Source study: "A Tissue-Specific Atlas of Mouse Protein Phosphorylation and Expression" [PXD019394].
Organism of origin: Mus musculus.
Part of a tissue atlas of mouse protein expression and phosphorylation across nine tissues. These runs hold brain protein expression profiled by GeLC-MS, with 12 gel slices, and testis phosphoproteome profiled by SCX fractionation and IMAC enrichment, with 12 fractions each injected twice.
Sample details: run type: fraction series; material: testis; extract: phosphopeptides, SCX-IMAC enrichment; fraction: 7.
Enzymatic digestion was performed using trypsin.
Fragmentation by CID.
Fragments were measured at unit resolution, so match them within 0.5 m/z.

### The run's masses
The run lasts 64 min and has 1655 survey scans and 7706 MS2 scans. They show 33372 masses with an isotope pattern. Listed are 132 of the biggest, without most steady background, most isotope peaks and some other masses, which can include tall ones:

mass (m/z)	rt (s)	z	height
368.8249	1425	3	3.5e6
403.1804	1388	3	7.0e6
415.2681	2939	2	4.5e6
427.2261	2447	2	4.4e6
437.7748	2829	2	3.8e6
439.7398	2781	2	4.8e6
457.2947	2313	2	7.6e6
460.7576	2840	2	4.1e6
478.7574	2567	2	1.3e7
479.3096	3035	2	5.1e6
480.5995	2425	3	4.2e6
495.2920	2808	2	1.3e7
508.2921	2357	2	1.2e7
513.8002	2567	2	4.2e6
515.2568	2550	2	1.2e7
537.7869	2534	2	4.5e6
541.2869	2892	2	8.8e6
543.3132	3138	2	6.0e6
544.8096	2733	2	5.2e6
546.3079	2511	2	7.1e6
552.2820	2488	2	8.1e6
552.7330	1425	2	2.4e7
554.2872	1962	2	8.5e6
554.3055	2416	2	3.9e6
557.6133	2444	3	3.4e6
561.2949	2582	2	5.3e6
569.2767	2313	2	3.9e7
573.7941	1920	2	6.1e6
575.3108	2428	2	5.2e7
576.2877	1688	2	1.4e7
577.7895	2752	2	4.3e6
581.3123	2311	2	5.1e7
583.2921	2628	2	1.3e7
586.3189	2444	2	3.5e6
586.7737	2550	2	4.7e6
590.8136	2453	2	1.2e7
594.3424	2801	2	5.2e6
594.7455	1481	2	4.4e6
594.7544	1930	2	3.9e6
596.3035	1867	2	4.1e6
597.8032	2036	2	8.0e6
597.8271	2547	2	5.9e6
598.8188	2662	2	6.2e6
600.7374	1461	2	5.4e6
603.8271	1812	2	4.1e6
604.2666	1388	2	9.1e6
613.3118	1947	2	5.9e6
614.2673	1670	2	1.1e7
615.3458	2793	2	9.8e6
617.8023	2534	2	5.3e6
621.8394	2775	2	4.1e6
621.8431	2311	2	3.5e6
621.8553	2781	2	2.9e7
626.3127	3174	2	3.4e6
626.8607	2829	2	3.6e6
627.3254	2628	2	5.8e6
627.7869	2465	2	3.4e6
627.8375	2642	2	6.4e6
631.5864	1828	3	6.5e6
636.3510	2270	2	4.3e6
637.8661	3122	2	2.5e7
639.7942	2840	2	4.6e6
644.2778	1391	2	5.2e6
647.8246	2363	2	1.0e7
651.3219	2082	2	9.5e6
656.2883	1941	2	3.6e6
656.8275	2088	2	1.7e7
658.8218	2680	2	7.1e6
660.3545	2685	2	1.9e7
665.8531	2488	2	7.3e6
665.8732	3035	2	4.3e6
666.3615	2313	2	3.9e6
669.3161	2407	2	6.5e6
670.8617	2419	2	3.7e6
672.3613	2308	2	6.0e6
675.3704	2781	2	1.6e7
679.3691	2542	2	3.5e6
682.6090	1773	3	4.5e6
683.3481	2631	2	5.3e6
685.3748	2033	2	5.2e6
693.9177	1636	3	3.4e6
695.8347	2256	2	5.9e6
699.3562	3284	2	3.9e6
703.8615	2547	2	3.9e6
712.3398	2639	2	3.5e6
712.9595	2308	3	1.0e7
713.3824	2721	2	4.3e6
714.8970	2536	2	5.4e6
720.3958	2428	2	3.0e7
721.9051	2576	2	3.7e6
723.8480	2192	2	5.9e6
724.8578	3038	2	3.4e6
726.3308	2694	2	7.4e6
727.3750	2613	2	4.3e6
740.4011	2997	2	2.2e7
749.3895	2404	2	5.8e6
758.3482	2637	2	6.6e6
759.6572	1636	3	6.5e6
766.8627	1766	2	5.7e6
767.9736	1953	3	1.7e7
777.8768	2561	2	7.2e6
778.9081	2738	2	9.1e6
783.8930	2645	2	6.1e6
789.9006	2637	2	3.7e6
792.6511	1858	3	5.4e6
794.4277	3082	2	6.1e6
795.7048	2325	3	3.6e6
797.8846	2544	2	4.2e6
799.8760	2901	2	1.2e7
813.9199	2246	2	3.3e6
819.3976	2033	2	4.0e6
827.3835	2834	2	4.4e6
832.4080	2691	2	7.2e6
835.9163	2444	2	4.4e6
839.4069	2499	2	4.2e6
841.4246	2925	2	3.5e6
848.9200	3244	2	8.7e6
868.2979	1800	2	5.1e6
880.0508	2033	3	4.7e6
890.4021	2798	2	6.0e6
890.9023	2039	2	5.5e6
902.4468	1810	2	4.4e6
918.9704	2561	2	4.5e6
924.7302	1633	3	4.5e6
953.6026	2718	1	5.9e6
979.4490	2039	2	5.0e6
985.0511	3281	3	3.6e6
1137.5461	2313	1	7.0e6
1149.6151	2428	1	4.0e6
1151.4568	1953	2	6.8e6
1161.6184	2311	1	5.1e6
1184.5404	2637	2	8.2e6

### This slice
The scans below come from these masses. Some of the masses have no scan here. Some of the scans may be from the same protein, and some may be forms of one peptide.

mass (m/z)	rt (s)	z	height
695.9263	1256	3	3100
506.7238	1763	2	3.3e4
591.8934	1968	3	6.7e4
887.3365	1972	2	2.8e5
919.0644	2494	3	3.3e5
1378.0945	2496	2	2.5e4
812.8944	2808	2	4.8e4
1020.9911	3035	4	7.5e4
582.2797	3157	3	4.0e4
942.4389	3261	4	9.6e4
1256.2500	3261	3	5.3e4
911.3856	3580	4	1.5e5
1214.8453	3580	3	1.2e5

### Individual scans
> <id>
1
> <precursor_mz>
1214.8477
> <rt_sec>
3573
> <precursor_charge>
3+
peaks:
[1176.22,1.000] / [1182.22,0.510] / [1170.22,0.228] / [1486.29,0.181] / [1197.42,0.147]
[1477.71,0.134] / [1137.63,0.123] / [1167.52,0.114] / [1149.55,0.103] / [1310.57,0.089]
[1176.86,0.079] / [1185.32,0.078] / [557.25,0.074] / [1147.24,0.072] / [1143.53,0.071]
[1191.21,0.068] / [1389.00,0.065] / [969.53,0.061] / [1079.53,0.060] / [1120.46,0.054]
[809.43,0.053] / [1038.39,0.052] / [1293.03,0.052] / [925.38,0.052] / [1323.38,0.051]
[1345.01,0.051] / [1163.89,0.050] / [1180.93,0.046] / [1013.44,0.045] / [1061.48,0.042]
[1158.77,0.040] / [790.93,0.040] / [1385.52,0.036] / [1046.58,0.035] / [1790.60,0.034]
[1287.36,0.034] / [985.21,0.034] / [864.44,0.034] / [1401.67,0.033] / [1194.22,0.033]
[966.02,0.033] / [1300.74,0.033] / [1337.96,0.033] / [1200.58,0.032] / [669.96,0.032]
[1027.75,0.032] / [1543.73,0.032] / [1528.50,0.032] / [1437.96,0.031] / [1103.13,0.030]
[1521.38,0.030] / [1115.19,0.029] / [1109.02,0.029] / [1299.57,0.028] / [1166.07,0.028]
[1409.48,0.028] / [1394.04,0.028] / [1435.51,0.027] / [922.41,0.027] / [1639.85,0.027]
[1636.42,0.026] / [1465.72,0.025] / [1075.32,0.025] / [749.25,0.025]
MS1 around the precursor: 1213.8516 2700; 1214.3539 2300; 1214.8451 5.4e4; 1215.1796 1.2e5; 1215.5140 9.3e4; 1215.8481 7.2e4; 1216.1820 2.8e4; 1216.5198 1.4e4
Putative peptide: TTS[+79.9663]TSNPSS[+79.9663]PAPDWYKDFVTDTDAEVLEHSGK
Match confidence: very low
Runners-up: TTSTS[+79.9663]NPSS[+79.9663]PAPDWYKDFVTDTDAEVLEHSGK (very low); TT[+79.9663]STSNPSS[+79.9663]PAPDWYKDFVTDTDAEVLEHSGK (very low); T[+79.9663]TSTSNPSS[+79.9663]PAPDWYKDFVTDTDAEVLEHSGK (very low)
Localization is not certain.
Source protein: Transcriptional regulator ATRX (Atrx, Q61687), if the peptide is right
Fragments explained for the leading candidate: 557.25 y5; 969.53 y9; 1300.74 y12; 1401.67 y13; 1027.75 y18²⁺; 1310.57 y23²⁺; 1394.04 y24²⁺; 1486.29 y26²⁺; 1167.52 y11-H2O; 925.38 b9-H3PO4; 1182.22 precursor-H3PO4³⁺

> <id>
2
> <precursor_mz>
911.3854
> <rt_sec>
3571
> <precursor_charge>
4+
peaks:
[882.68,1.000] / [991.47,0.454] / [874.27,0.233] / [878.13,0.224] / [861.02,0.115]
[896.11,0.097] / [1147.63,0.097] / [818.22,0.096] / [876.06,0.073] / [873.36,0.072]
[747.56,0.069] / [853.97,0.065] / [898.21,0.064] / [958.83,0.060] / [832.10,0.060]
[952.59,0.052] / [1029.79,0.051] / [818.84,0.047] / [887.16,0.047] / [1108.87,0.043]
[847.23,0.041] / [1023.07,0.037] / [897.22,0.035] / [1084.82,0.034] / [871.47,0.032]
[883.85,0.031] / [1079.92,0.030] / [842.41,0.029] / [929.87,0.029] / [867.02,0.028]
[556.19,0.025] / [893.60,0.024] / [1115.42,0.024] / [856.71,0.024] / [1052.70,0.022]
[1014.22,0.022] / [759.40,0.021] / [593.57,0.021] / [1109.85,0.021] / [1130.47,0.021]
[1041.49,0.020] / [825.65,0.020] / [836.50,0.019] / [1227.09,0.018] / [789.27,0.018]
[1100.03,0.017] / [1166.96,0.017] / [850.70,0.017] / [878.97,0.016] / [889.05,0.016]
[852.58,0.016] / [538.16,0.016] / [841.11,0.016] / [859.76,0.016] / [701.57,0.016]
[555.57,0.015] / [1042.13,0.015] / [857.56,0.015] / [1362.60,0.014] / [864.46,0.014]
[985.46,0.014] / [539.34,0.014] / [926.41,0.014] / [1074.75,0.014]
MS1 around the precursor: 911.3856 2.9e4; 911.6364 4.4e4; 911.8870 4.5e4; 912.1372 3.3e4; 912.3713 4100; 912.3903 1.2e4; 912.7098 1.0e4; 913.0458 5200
Putative peptide: none found

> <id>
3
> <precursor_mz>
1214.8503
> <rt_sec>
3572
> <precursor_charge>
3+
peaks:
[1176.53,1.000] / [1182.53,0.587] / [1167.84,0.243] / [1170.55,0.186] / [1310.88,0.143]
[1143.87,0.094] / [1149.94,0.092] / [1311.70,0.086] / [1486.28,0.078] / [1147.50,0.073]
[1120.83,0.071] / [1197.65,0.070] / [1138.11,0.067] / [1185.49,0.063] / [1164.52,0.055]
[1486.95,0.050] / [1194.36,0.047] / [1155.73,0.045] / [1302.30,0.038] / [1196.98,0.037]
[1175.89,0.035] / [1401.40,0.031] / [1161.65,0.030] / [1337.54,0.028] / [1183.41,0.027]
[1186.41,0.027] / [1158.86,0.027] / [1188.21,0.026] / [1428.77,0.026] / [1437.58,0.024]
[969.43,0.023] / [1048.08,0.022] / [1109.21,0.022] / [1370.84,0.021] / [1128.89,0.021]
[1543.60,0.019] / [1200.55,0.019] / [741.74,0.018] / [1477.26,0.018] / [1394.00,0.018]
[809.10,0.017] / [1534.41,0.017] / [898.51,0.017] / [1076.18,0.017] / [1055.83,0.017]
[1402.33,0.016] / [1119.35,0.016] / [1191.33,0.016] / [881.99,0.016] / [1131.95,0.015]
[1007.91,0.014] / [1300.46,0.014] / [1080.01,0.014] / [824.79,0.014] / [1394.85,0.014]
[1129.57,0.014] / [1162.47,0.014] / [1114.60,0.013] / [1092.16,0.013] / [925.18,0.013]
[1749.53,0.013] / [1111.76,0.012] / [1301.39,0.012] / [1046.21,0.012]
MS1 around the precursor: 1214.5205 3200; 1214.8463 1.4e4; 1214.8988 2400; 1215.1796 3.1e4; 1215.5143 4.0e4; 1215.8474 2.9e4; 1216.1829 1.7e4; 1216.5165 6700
Putative peptide: TTS[+79.9663]TSNPSS[+79.9663]PAPDWYKDFVTDTDAEVLEHSGK
Match confidence: very low
Runners-up: TTSTSNPS[+79.9663]S[+79.9663]PAPDWYKDFVTDTDAEVLEHSGK (very low); TTSTS[+79.9663]NPSS[+79.9663]PAPDWYKDFVTDTDAEVLEHSGK (very low); T[+79.9663]TSTSNPSS[+79.9663]PAPDWYKDFVTDTDAEVLEHSGK (very low)
Localization is not certain.
Source protein: Transcriptional regulator ATRX (Atrx, Q61687), if the peptide is right
Fragments explained for the leading candidate: 969.43 y9; 1185.49 y11; 1401.40 y13; 1310.88 y23²⁺; 1486.28 y26²⁺; 1337.54 b23²⁺; 1486.95 b26²⁺; 1182.53 precursor-H3PO4³⁺; 1186.41 y11+i; 1402.33 y13+i

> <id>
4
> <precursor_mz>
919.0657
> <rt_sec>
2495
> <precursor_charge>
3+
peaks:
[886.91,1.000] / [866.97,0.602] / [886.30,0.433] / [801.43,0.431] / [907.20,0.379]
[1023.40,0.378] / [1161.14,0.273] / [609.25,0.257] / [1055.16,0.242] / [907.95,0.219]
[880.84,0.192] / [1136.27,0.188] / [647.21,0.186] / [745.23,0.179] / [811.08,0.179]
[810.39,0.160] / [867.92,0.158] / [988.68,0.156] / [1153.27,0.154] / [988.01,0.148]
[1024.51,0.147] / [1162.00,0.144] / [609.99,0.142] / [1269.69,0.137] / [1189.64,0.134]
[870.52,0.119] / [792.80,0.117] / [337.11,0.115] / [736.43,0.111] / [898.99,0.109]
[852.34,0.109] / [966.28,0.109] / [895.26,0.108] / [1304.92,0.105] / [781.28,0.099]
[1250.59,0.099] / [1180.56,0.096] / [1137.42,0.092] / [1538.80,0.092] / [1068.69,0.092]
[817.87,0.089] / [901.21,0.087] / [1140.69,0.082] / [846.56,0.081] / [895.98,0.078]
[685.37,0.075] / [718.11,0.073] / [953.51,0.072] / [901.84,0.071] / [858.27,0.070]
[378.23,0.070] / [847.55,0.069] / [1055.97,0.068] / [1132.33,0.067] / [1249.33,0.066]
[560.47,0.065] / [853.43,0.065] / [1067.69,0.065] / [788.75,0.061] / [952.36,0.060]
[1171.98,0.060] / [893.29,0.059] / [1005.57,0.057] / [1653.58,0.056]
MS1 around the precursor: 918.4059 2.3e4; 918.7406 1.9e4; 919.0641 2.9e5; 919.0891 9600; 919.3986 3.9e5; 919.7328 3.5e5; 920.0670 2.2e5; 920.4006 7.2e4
Putative peptide: [-17.0265]-QRS[+79.9663]PDAERVDSTTLLGNAC[+57.0215]QDC[+57.0215]AK
Match confidence: very high
Source protein: Protein FAM118A (Fam118a, Q91YN1)
Peaks accounted for: 378.23 y3; 781.28 y6; 852.34 y7; 966.28 y8; 1023.40 y9; 1136.27 y10; 1249.33 y11; 1538.80 y14; 1653.58 y15; 1055.16 y19²⁺; 1161.14 y21²⁺; 647.21 b5; 718.11 b6; 609.25 b10²⁺; 810.39 b14²⁺; 866.97 b15²⁺; 895.26 b16²⁺; 952.36 b17²⁺; 988.01 b18²⁺; 1132.33 b20²⁺; 1189.64 b21²⁺; 1269.69 b22²⁺; 1304.92 b23²⁺; 870.52 b23³⁺; 1005.57 y9-H2O; 337.11 b3-H3PO4; 560.47 b10-H3PO4²⁺; 801.43 b14-H2O²⁺; 817.87 b15-H3PO4²⁺; 846.56 b16-H3PO4²⁺; 1140.69 b21-H3PO4²⁺; 1180.56 b21-H2O²⁺; 886.30 precursor-H3PO4³⁺; 853.43 y7+i; 1024.51 y9+i; 1137.42 y10+i

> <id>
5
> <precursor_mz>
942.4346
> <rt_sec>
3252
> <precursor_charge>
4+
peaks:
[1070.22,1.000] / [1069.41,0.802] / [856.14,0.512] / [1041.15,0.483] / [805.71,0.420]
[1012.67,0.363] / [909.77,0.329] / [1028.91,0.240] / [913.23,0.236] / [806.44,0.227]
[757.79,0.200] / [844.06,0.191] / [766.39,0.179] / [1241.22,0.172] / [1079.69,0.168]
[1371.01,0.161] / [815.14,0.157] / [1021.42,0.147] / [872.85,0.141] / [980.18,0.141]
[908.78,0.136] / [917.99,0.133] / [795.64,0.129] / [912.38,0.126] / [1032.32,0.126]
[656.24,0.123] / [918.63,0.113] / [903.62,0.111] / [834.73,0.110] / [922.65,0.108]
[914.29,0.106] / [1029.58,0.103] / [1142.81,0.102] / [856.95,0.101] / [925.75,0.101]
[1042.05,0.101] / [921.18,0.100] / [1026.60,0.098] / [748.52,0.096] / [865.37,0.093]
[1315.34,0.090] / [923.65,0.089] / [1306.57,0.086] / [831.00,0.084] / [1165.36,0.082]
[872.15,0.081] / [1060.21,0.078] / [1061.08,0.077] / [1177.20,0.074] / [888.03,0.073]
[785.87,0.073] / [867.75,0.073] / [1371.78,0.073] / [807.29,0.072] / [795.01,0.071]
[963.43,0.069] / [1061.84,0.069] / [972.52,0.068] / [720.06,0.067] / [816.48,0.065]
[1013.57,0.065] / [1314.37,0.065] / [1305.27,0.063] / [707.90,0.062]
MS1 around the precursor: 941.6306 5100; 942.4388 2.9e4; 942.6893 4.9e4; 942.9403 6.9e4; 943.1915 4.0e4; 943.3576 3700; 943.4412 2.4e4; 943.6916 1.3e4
Putative peptide: ANQS[+79.9663]RPNSS[+79.9663]ALETLGGEALTNGGLELPSSVTPSHSK
Match confidence: very low
Runners-up: ANQSRPNS[+79.9663]S[+79.9663]ALETLGGEALTNGGLELPSSVTPSHSK (very low); ANQS[+79.9663]RPNS[+79.9663]SALETLGGEALTNGGLELPSSVTPSHSK (very low); ANQS[+79.9663]RPNSSALET[+79.9663]LGGEALTNGGLELPSSVTPSHSK (very low)
Localization is not certain.
Source protein: Serine/threonine-protein kinase 10 (Stk10, O55098), if the peptide is right
Fragments explained for the leading candidate: 656.24 y6; 1026.60 y10; 720.06 y14²⁺; 748.52 y15²⁺; 805.71 y16²⁺; 856.14 y17²⁺; 1012.67 y20²⁺; 1041.15 y21²⁺; 1069.41 y22²⁺; 844.06 b15²⁺; 972.52 b18²⁺; 1028.91 b19²⁺; 1079.69 b20²⁺; 1165.36 b22²⁺; 766.39 b14-H3PO4²⁺; 795.01 b15-H3PO4²⁺; 888.03 b17-H3PO4²⁺; 963.43 b18-H2O²⁺; 980.18 b19-H3PO4²⁺; 1241.22 y25²⁺ or b24-H2O²⁺; 1371.01 b26²⁺ or b27-H3PO4²⁺; 917.99 precursor-H3PO4⁴⁺

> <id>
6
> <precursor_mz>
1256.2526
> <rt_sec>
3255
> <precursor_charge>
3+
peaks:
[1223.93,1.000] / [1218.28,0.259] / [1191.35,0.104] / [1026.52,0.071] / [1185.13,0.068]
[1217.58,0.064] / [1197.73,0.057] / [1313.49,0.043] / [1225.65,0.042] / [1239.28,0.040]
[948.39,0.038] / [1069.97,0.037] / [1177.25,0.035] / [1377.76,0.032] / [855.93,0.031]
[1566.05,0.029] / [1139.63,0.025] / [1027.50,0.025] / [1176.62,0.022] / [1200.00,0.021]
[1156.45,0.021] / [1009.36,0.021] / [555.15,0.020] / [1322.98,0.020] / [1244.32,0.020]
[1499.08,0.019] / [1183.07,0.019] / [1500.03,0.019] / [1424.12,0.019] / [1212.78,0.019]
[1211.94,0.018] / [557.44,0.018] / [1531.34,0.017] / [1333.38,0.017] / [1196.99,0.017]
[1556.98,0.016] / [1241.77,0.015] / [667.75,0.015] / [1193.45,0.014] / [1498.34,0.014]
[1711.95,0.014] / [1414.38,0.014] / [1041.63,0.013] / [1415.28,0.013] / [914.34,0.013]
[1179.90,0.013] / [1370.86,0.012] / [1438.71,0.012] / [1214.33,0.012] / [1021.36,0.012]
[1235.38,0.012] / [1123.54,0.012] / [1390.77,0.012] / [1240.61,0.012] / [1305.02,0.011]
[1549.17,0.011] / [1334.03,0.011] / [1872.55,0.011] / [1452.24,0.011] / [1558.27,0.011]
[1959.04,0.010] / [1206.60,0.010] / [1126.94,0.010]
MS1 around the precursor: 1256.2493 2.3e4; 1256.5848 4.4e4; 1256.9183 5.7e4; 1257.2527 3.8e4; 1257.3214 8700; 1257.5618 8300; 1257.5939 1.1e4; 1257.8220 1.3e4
Putative peptide: ANQSRPNS[+79.9663]S[+79.9663]ALETLGGEALTNGGLELPSSVTPSHSK
Match confidence: low
Runners-up: ANQS[+79.9663]RPNSS[+79.9663]ALETLGGEALTNGGLELPSSVTPSHSK (very low); ANQS[+79.9663]RPNS[+79.9663]SALETLGGEALTNGGLELPSSVTPSHSK (very low); ANQSRPNS[+79.9663]SALET[+79.9663]LGGEALTNGGLELPSSVTPSHSK (very low)
Localization is not certain.
Source protein: Serine/threonine-protein kinase 10 (Stk10, O55098), if the peptide is right
Fragments explained for the leading candidate: 555.15 y5; 1026.52 y10; 1139.63 y11; 855.93 y17²⁺; 948.39 y19²⁺; 1069.97 y22²⁺; 1176.62 y24²⁺; 1009.36 y10-NH3; 1200.00 y35-H3PO4³⁺; 1223.93 precursor-H3PO4³⁺; 1027.50 y10+i

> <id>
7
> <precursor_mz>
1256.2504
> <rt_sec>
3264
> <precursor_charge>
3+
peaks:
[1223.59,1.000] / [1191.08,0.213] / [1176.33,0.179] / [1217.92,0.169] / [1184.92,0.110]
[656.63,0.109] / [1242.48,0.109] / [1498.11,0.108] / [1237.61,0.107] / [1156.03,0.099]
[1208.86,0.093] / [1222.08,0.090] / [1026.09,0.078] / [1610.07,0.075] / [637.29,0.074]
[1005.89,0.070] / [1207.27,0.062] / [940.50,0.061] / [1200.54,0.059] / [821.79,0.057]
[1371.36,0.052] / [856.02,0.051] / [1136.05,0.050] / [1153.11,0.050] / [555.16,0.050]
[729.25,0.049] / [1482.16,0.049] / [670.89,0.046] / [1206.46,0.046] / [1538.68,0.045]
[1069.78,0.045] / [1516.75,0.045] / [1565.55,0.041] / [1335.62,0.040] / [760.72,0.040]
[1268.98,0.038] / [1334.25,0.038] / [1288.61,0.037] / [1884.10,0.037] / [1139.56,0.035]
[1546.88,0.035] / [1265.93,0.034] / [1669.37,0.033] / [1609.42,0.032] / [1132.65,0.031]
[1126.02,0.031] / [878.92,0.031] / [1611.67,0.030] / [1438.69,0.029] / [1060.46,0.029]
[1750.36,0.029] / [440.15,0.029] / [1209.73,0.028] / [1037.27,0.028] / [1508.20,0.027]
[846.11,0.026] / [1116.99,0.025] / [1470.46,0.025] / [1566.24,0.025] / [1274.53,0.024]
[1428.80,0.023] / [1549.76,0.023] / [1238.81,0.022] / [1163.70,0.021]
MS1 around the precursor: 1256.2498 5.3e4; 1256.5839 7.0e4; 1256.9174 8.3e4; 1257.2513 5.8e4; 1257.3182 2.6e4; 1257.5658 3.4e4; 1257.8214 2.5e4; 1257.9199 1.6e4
Putative peptide: ANQS[+79.9663]RPNSSALET[+79.9663]LGGEALTNGGLELPSSVTPSHSK
Match confidence: very low
Runners-up: ANQSRPNS[+79.9663]SALET[+79.9663]LGGEALTNGGLELPSSVTPSHSK (very low); ANQSRPNSS[+79.9663]ALET[+79.9663]LGGEALTNGGLELPSSVTPSHSK (very low); ANQS[+79.9663]RPNSS[+79.9663]ALETLGGEALTNGGLELPSSVTPSHSK (very low)
Localization is not certain.
Source protein: Serine/threonine-protein kinase 10 (Stk10, O55098), if the peptide is right
Fragments explained for the leading candidate: 656.63 y6; 1139.56 y11; 1438.69 y14; 856.02 y17²⁺; 1069.78 y22²⁺; 1126.02 y23²⁺; 637.29 b5; 1206.46 b11; 1335.62 b12; 1288.61 y26-H3PO4²⁺; 1237.61 b12-H3PO4; 1611.67 b14-H2O; 1156.03 b22-H2O²⁺; 1265.93 b25-H3PO4²⁺; 1184.92 b23-H2O²⁺ or b23-NH3²⁺; 1498.11 b29-H2O²⁺ or b29-NH3²⁺; 1223.59 precursor-H3PO4³⁺

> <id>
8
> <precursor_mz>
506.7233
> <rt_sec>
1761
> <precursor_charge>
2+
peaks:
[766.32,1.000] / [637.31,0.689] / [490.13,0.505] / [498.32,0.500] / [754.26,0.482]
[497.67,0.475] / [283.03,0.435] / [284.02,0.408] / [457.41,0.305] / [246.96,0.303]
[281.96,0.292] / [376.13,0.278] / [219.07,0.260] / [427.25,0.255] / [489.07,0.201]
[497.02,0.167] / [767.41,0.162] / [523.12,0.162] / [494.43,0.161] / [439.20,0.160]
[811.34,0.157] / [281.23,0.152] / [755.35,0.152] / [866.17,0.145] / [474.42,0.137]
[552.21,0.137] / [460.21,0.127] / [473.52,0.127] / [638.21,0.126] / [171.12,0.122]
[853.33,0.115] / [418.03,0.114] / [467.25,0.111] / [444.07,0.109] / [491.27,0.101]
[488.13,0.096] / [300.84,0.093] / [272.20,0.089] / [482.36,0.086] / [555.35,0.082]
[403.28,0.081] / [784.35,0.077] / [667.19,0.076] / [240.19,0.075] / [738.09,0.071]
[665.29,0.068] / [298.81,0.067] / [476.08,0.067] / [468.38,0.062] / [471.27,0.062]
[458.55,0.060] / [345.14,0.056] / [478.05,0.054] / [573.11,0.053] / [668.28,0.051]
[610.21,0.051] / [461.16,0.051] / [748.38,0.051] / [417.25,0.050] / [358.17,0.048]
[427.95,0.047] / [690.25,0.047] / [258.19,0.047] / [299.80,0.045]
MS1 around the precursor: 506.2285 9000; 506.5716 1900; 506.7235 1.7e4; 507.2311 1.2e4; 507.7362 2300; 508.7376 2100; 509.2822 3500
Putative peptide: DMEFSQQK
Match confidence: very high
Source protein: SURP and G-patch domain-containing protein 2 (Sugp2, Q8CH09)
Peaks accounted for: 403.28 y3; 490.13 y4; 637.31 y5; 766.32 y6; 246.96 b2; 376.13 b3; 523.12 b4; 610.21 b5; 738.09 b6; 866.17 b7; 258.19 y2-NH3; 748.38 y6-H2O; 358.17 b3-H2O; 219.07 a2; 497.67 precursor-H2O²⁺; 491.27 y4+i; 638.21 y5+i; 767.41 y6+i

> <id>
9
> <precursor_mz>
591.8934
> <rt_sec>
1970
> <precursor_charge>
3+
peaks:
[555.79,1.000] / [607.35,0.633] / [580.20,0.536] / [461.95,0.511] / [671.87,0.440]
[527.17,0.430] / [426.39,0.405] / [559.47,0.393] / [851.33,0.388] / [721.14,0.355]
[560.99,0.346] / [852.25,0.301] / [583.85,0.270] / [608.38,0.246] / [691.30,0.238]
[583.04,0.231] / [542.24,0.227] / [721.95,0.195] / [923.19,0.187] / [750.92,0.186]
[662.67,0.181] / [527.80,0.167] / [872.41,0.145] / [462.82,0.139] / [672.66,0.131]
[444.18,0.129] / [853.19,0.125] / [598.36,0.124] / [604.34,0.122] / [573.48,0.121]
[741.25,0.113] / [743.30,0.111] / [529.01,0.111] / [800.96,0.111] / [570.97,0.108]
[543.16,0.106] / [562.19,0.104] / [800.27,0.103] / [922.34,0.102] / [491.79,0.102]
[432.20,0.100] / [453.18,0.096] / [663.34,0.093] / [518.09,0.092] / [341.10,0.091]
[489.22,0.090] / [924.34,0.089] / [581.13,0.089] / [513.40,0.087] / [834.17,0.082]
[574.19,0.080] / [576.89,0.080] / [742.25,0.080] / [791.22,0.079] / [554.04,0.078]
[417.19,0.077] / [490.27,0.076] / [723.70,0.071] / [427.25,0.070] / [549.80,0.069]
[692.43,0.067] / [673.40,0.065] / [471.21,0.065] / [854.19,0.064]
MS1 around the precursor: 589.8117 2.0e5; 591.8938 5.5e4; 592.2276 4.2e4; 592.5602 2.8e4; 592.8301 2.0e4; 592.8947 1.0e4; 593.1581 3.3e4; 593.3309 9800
Putative peptide: GDC[+57.0215]VEC[+57.0215]MAC[+57.0215]SDNTVR
Match confidence: very high
Source protein: Mannose-6-phosphate isomerase (Mpi, Q924M7)
Peaks accounted for: 489.22 y4; 604.34 y5; 691.30 y6; 851.33 y7; 922.34 y8; 527.17 y9²⁺; 607.35 y10²⁺; 671.87 y11²⁺; 721.14 b6; 923.19 b8; 542.24 b9²⁺; 750.92 b13²⁺; 800.27 b14²⁺; 471.21 y4-H2O; 417.19 y7-H2O²⁺; 834.17 b7-H2O; 791.22 b14-H2O²⁺; 426.39 y7²⁺ or b7²⁺; 461.95 y8²⁺ or b8²⁺; 692.43 y6+i; 721.95 b6+i; 924.34 b8+i

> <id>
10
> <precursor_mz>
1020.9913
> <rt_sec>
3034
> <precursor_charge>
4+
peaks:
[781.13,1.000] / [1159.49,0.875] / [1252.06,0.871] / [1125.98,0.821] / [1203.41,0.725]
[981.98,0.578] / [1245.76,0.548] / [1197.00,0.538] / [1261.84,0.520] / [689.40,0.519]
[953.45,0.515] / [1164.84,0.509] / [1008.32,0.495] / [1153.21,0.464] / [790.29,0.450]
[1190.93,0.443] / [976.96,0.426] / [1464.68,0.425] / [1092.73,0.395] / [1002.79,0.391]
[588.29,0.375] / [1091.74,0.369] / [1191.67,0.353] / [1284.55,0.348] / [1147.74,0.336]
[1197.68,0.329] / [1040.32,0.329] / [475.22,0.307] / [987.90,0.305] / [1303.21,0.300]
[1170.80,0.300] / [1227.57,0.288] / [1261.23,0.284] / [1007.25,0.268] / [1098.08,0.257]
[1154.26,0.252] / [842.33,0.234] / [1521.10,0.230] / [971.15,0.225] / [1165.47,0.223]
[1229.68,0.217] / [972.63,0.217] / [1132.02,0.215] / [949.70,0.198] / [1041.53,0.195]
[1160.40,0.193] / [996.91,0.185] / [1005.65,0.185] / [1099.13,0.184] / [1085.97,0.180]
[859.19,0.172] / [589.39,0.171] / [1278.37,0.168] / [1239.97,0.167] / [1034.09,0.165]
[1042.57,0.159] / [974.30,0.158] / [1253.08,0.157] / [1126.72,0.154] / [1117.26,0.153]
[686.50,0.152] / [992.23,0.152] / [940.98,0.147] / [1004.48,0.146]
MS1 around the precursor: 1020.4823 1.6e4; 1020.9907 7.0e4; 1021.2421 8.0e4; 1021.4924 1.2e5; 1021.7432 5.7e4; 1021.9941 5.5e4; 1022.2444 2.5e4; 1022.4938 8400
Putative peptide: RVSRS[+79.9663]LDGAPIGVVDQS[+79.9663]PPGEGSVPGPGVISYTTIQDGR
Match confidence: very low
Runners-up: RVS[+79.9663]RSLDGAPIGVVDQS[+79.9663]PPGEGSVPGPGVISYTTIQDGR (very low); RVS[+79.9663]RS[+79.9663]LDGAPIGVVDQSPPGEGSVPGPGVISYTTIQDGR (very low)
Localization is not certain.
Source protein: Band 4.1-like protein 2 (Epb41l2, O70318), if the peptide is right
Fragments explained for the leading candidate: 475.22 y4; 588.29 y5; 689.40 y6; 790.29 y7; 953.45 y8; 1040.32 y9; 781.13 y15²⁺; 1092.73 y22²⁺; 1261.23 b24²⁺; 1464.68 b29²⁺; 976.96 b29³⁺; 1098.08 b32³⁺; 1165.47 b34³⁺; 1245.76 b36³⁺; 1004.48 b9-H2O; 1191.67 b12-H3PO4; 1521.10 b30²⁺ or y30-H2O²⁺; 996.91 precursor-H3PO4⁴⁺; 589.39 y5+i

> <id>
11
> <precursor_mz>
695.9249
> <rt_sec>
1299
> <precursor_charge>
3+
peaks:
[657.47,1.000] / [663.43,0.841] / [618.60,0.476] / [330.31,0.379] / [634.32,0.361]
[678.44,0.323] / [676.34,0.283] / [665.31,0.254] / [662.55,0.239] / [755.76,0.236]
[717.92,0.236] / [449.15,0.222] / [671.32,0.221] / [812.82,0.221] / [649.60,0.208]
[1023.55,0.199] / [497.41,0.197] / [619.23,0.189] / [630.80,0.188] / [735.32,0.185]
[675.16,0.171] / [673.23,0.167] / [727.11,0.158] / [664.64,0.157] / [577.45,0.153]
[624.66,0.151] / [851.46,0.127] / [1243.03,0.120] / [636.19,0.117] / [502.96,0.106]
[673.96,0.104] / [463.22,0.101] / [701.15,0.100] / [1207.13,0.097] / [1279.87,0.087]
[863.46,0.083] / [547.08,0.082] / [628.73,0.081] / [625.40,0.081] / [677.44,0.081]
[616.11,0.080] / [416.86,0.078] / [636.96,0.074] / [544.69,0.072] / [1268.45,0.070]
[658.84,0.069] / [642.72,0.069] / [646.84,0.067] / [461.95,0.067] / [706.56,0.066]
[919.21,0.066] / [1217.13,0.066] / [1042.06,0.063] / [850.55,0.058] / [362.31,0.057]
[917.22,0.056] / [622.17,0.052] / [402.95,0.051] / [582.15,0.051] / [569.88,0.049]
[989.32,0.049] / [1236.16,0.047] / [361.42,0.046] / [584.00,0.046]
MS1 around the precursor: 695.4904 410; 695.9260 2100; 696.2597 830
Putative peptide: AKTTQEGS[+79.9663]S[+79.9663]ADDTGDTEGR
Match confidence: low
Runners-up: AKTT[+79.9663]QEGS[+79.9663]SADDTGDTEGR (very low); AKT[+79.9663]TQEGS[+79.9663]SADDTGDTEGR (very low); AKTT[+79.9663]QEGSS[+79.9663]ADDTGDTEGR (very low)
Localization is not certain.
Source protein: Transcriptional regulator ATRX (Atrx, Q61687)
Fragments explained for the leading candidate: 577.45 y5; 634.32 y6; 735.32 y7; 850.55 y8; 330.31 b6²⁺; 618.60 b11²⁺; 676.34 b12²⁺; 727.11 b13²⁺; 755.76 b14²⁺; 812.82 b15²⁺; 863.46 b16²⁺; 665.31 y13-H3PO4²⁺; 569.88 b11-H3PO4²⁺; 717.92 b13-H2O²⁺; 706.56 b14-H3PO4²⁺; 663.43 precursor-H3PO4³⁺

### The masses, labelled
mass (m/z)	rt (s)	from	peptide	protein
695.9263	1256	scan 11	AKTTQEGS[+79.9663]S[+79.9663]ADDTGDTEGR (site uncertain)	Atrx
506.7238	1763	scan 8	DMEFSQQK	Sugp2
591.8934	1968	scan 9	GDC[+57.0215]VEC[+57.0215]MAC[+57.0215]SDNTVR	Mpi
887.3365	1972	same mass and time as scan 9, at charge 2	GDC[+57.0215]VEC[+57.0215]MAC[+57.0215]SDNTVR	Mpi
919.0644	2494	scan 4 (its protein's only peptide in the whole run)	[-17.0265]-QRS[+79.9663]PDAERVDSTTLLGNAC[+57.0215]QDC[+57.0215]AK	Fam118a (rests on one peptide)
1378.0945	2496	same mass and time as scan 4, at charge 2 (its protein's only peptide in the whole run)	[-17.0265]-QRS[+79.9663]PDAERVDSTTLLGNAC[+57.0215]QDC[+57.0215]AK	Fam118a (rests on one peptide)
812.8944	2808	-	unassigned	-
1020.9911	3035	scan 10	RVSRS[+79.9663]LDGAPIGVVDQS[+79.9663]PPGEGSVPGPGVISYTTIQDGR (only a guess)	Epb41l2, if the peptide is right
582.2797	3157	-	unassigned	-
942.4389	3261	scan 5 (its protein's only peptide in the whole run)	ANQS[+79.9663]RPNSS[+79.9663]ALETLGGEALTNGGLELPSSVTPSHSK (only a guess)	Stk10, if the peptide is right (rests on one peptide)
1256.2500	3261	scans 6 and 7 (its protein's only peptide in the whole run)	ANQSRPNS[+79.9663]S[+79.9663]ALETLGGEALTNGGLELPSSVTPSHSK (only a guess)	Stk10, if the peptide is right (rests on one peptide)
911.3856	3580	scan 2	unassigned	-
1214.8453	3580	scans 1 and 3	TTS[+79.9663]TSNPSS[+79.9663]PAPDWYKDFVTDTDAEVLEHSGK (only a guess)	Atrx, if the peptide is right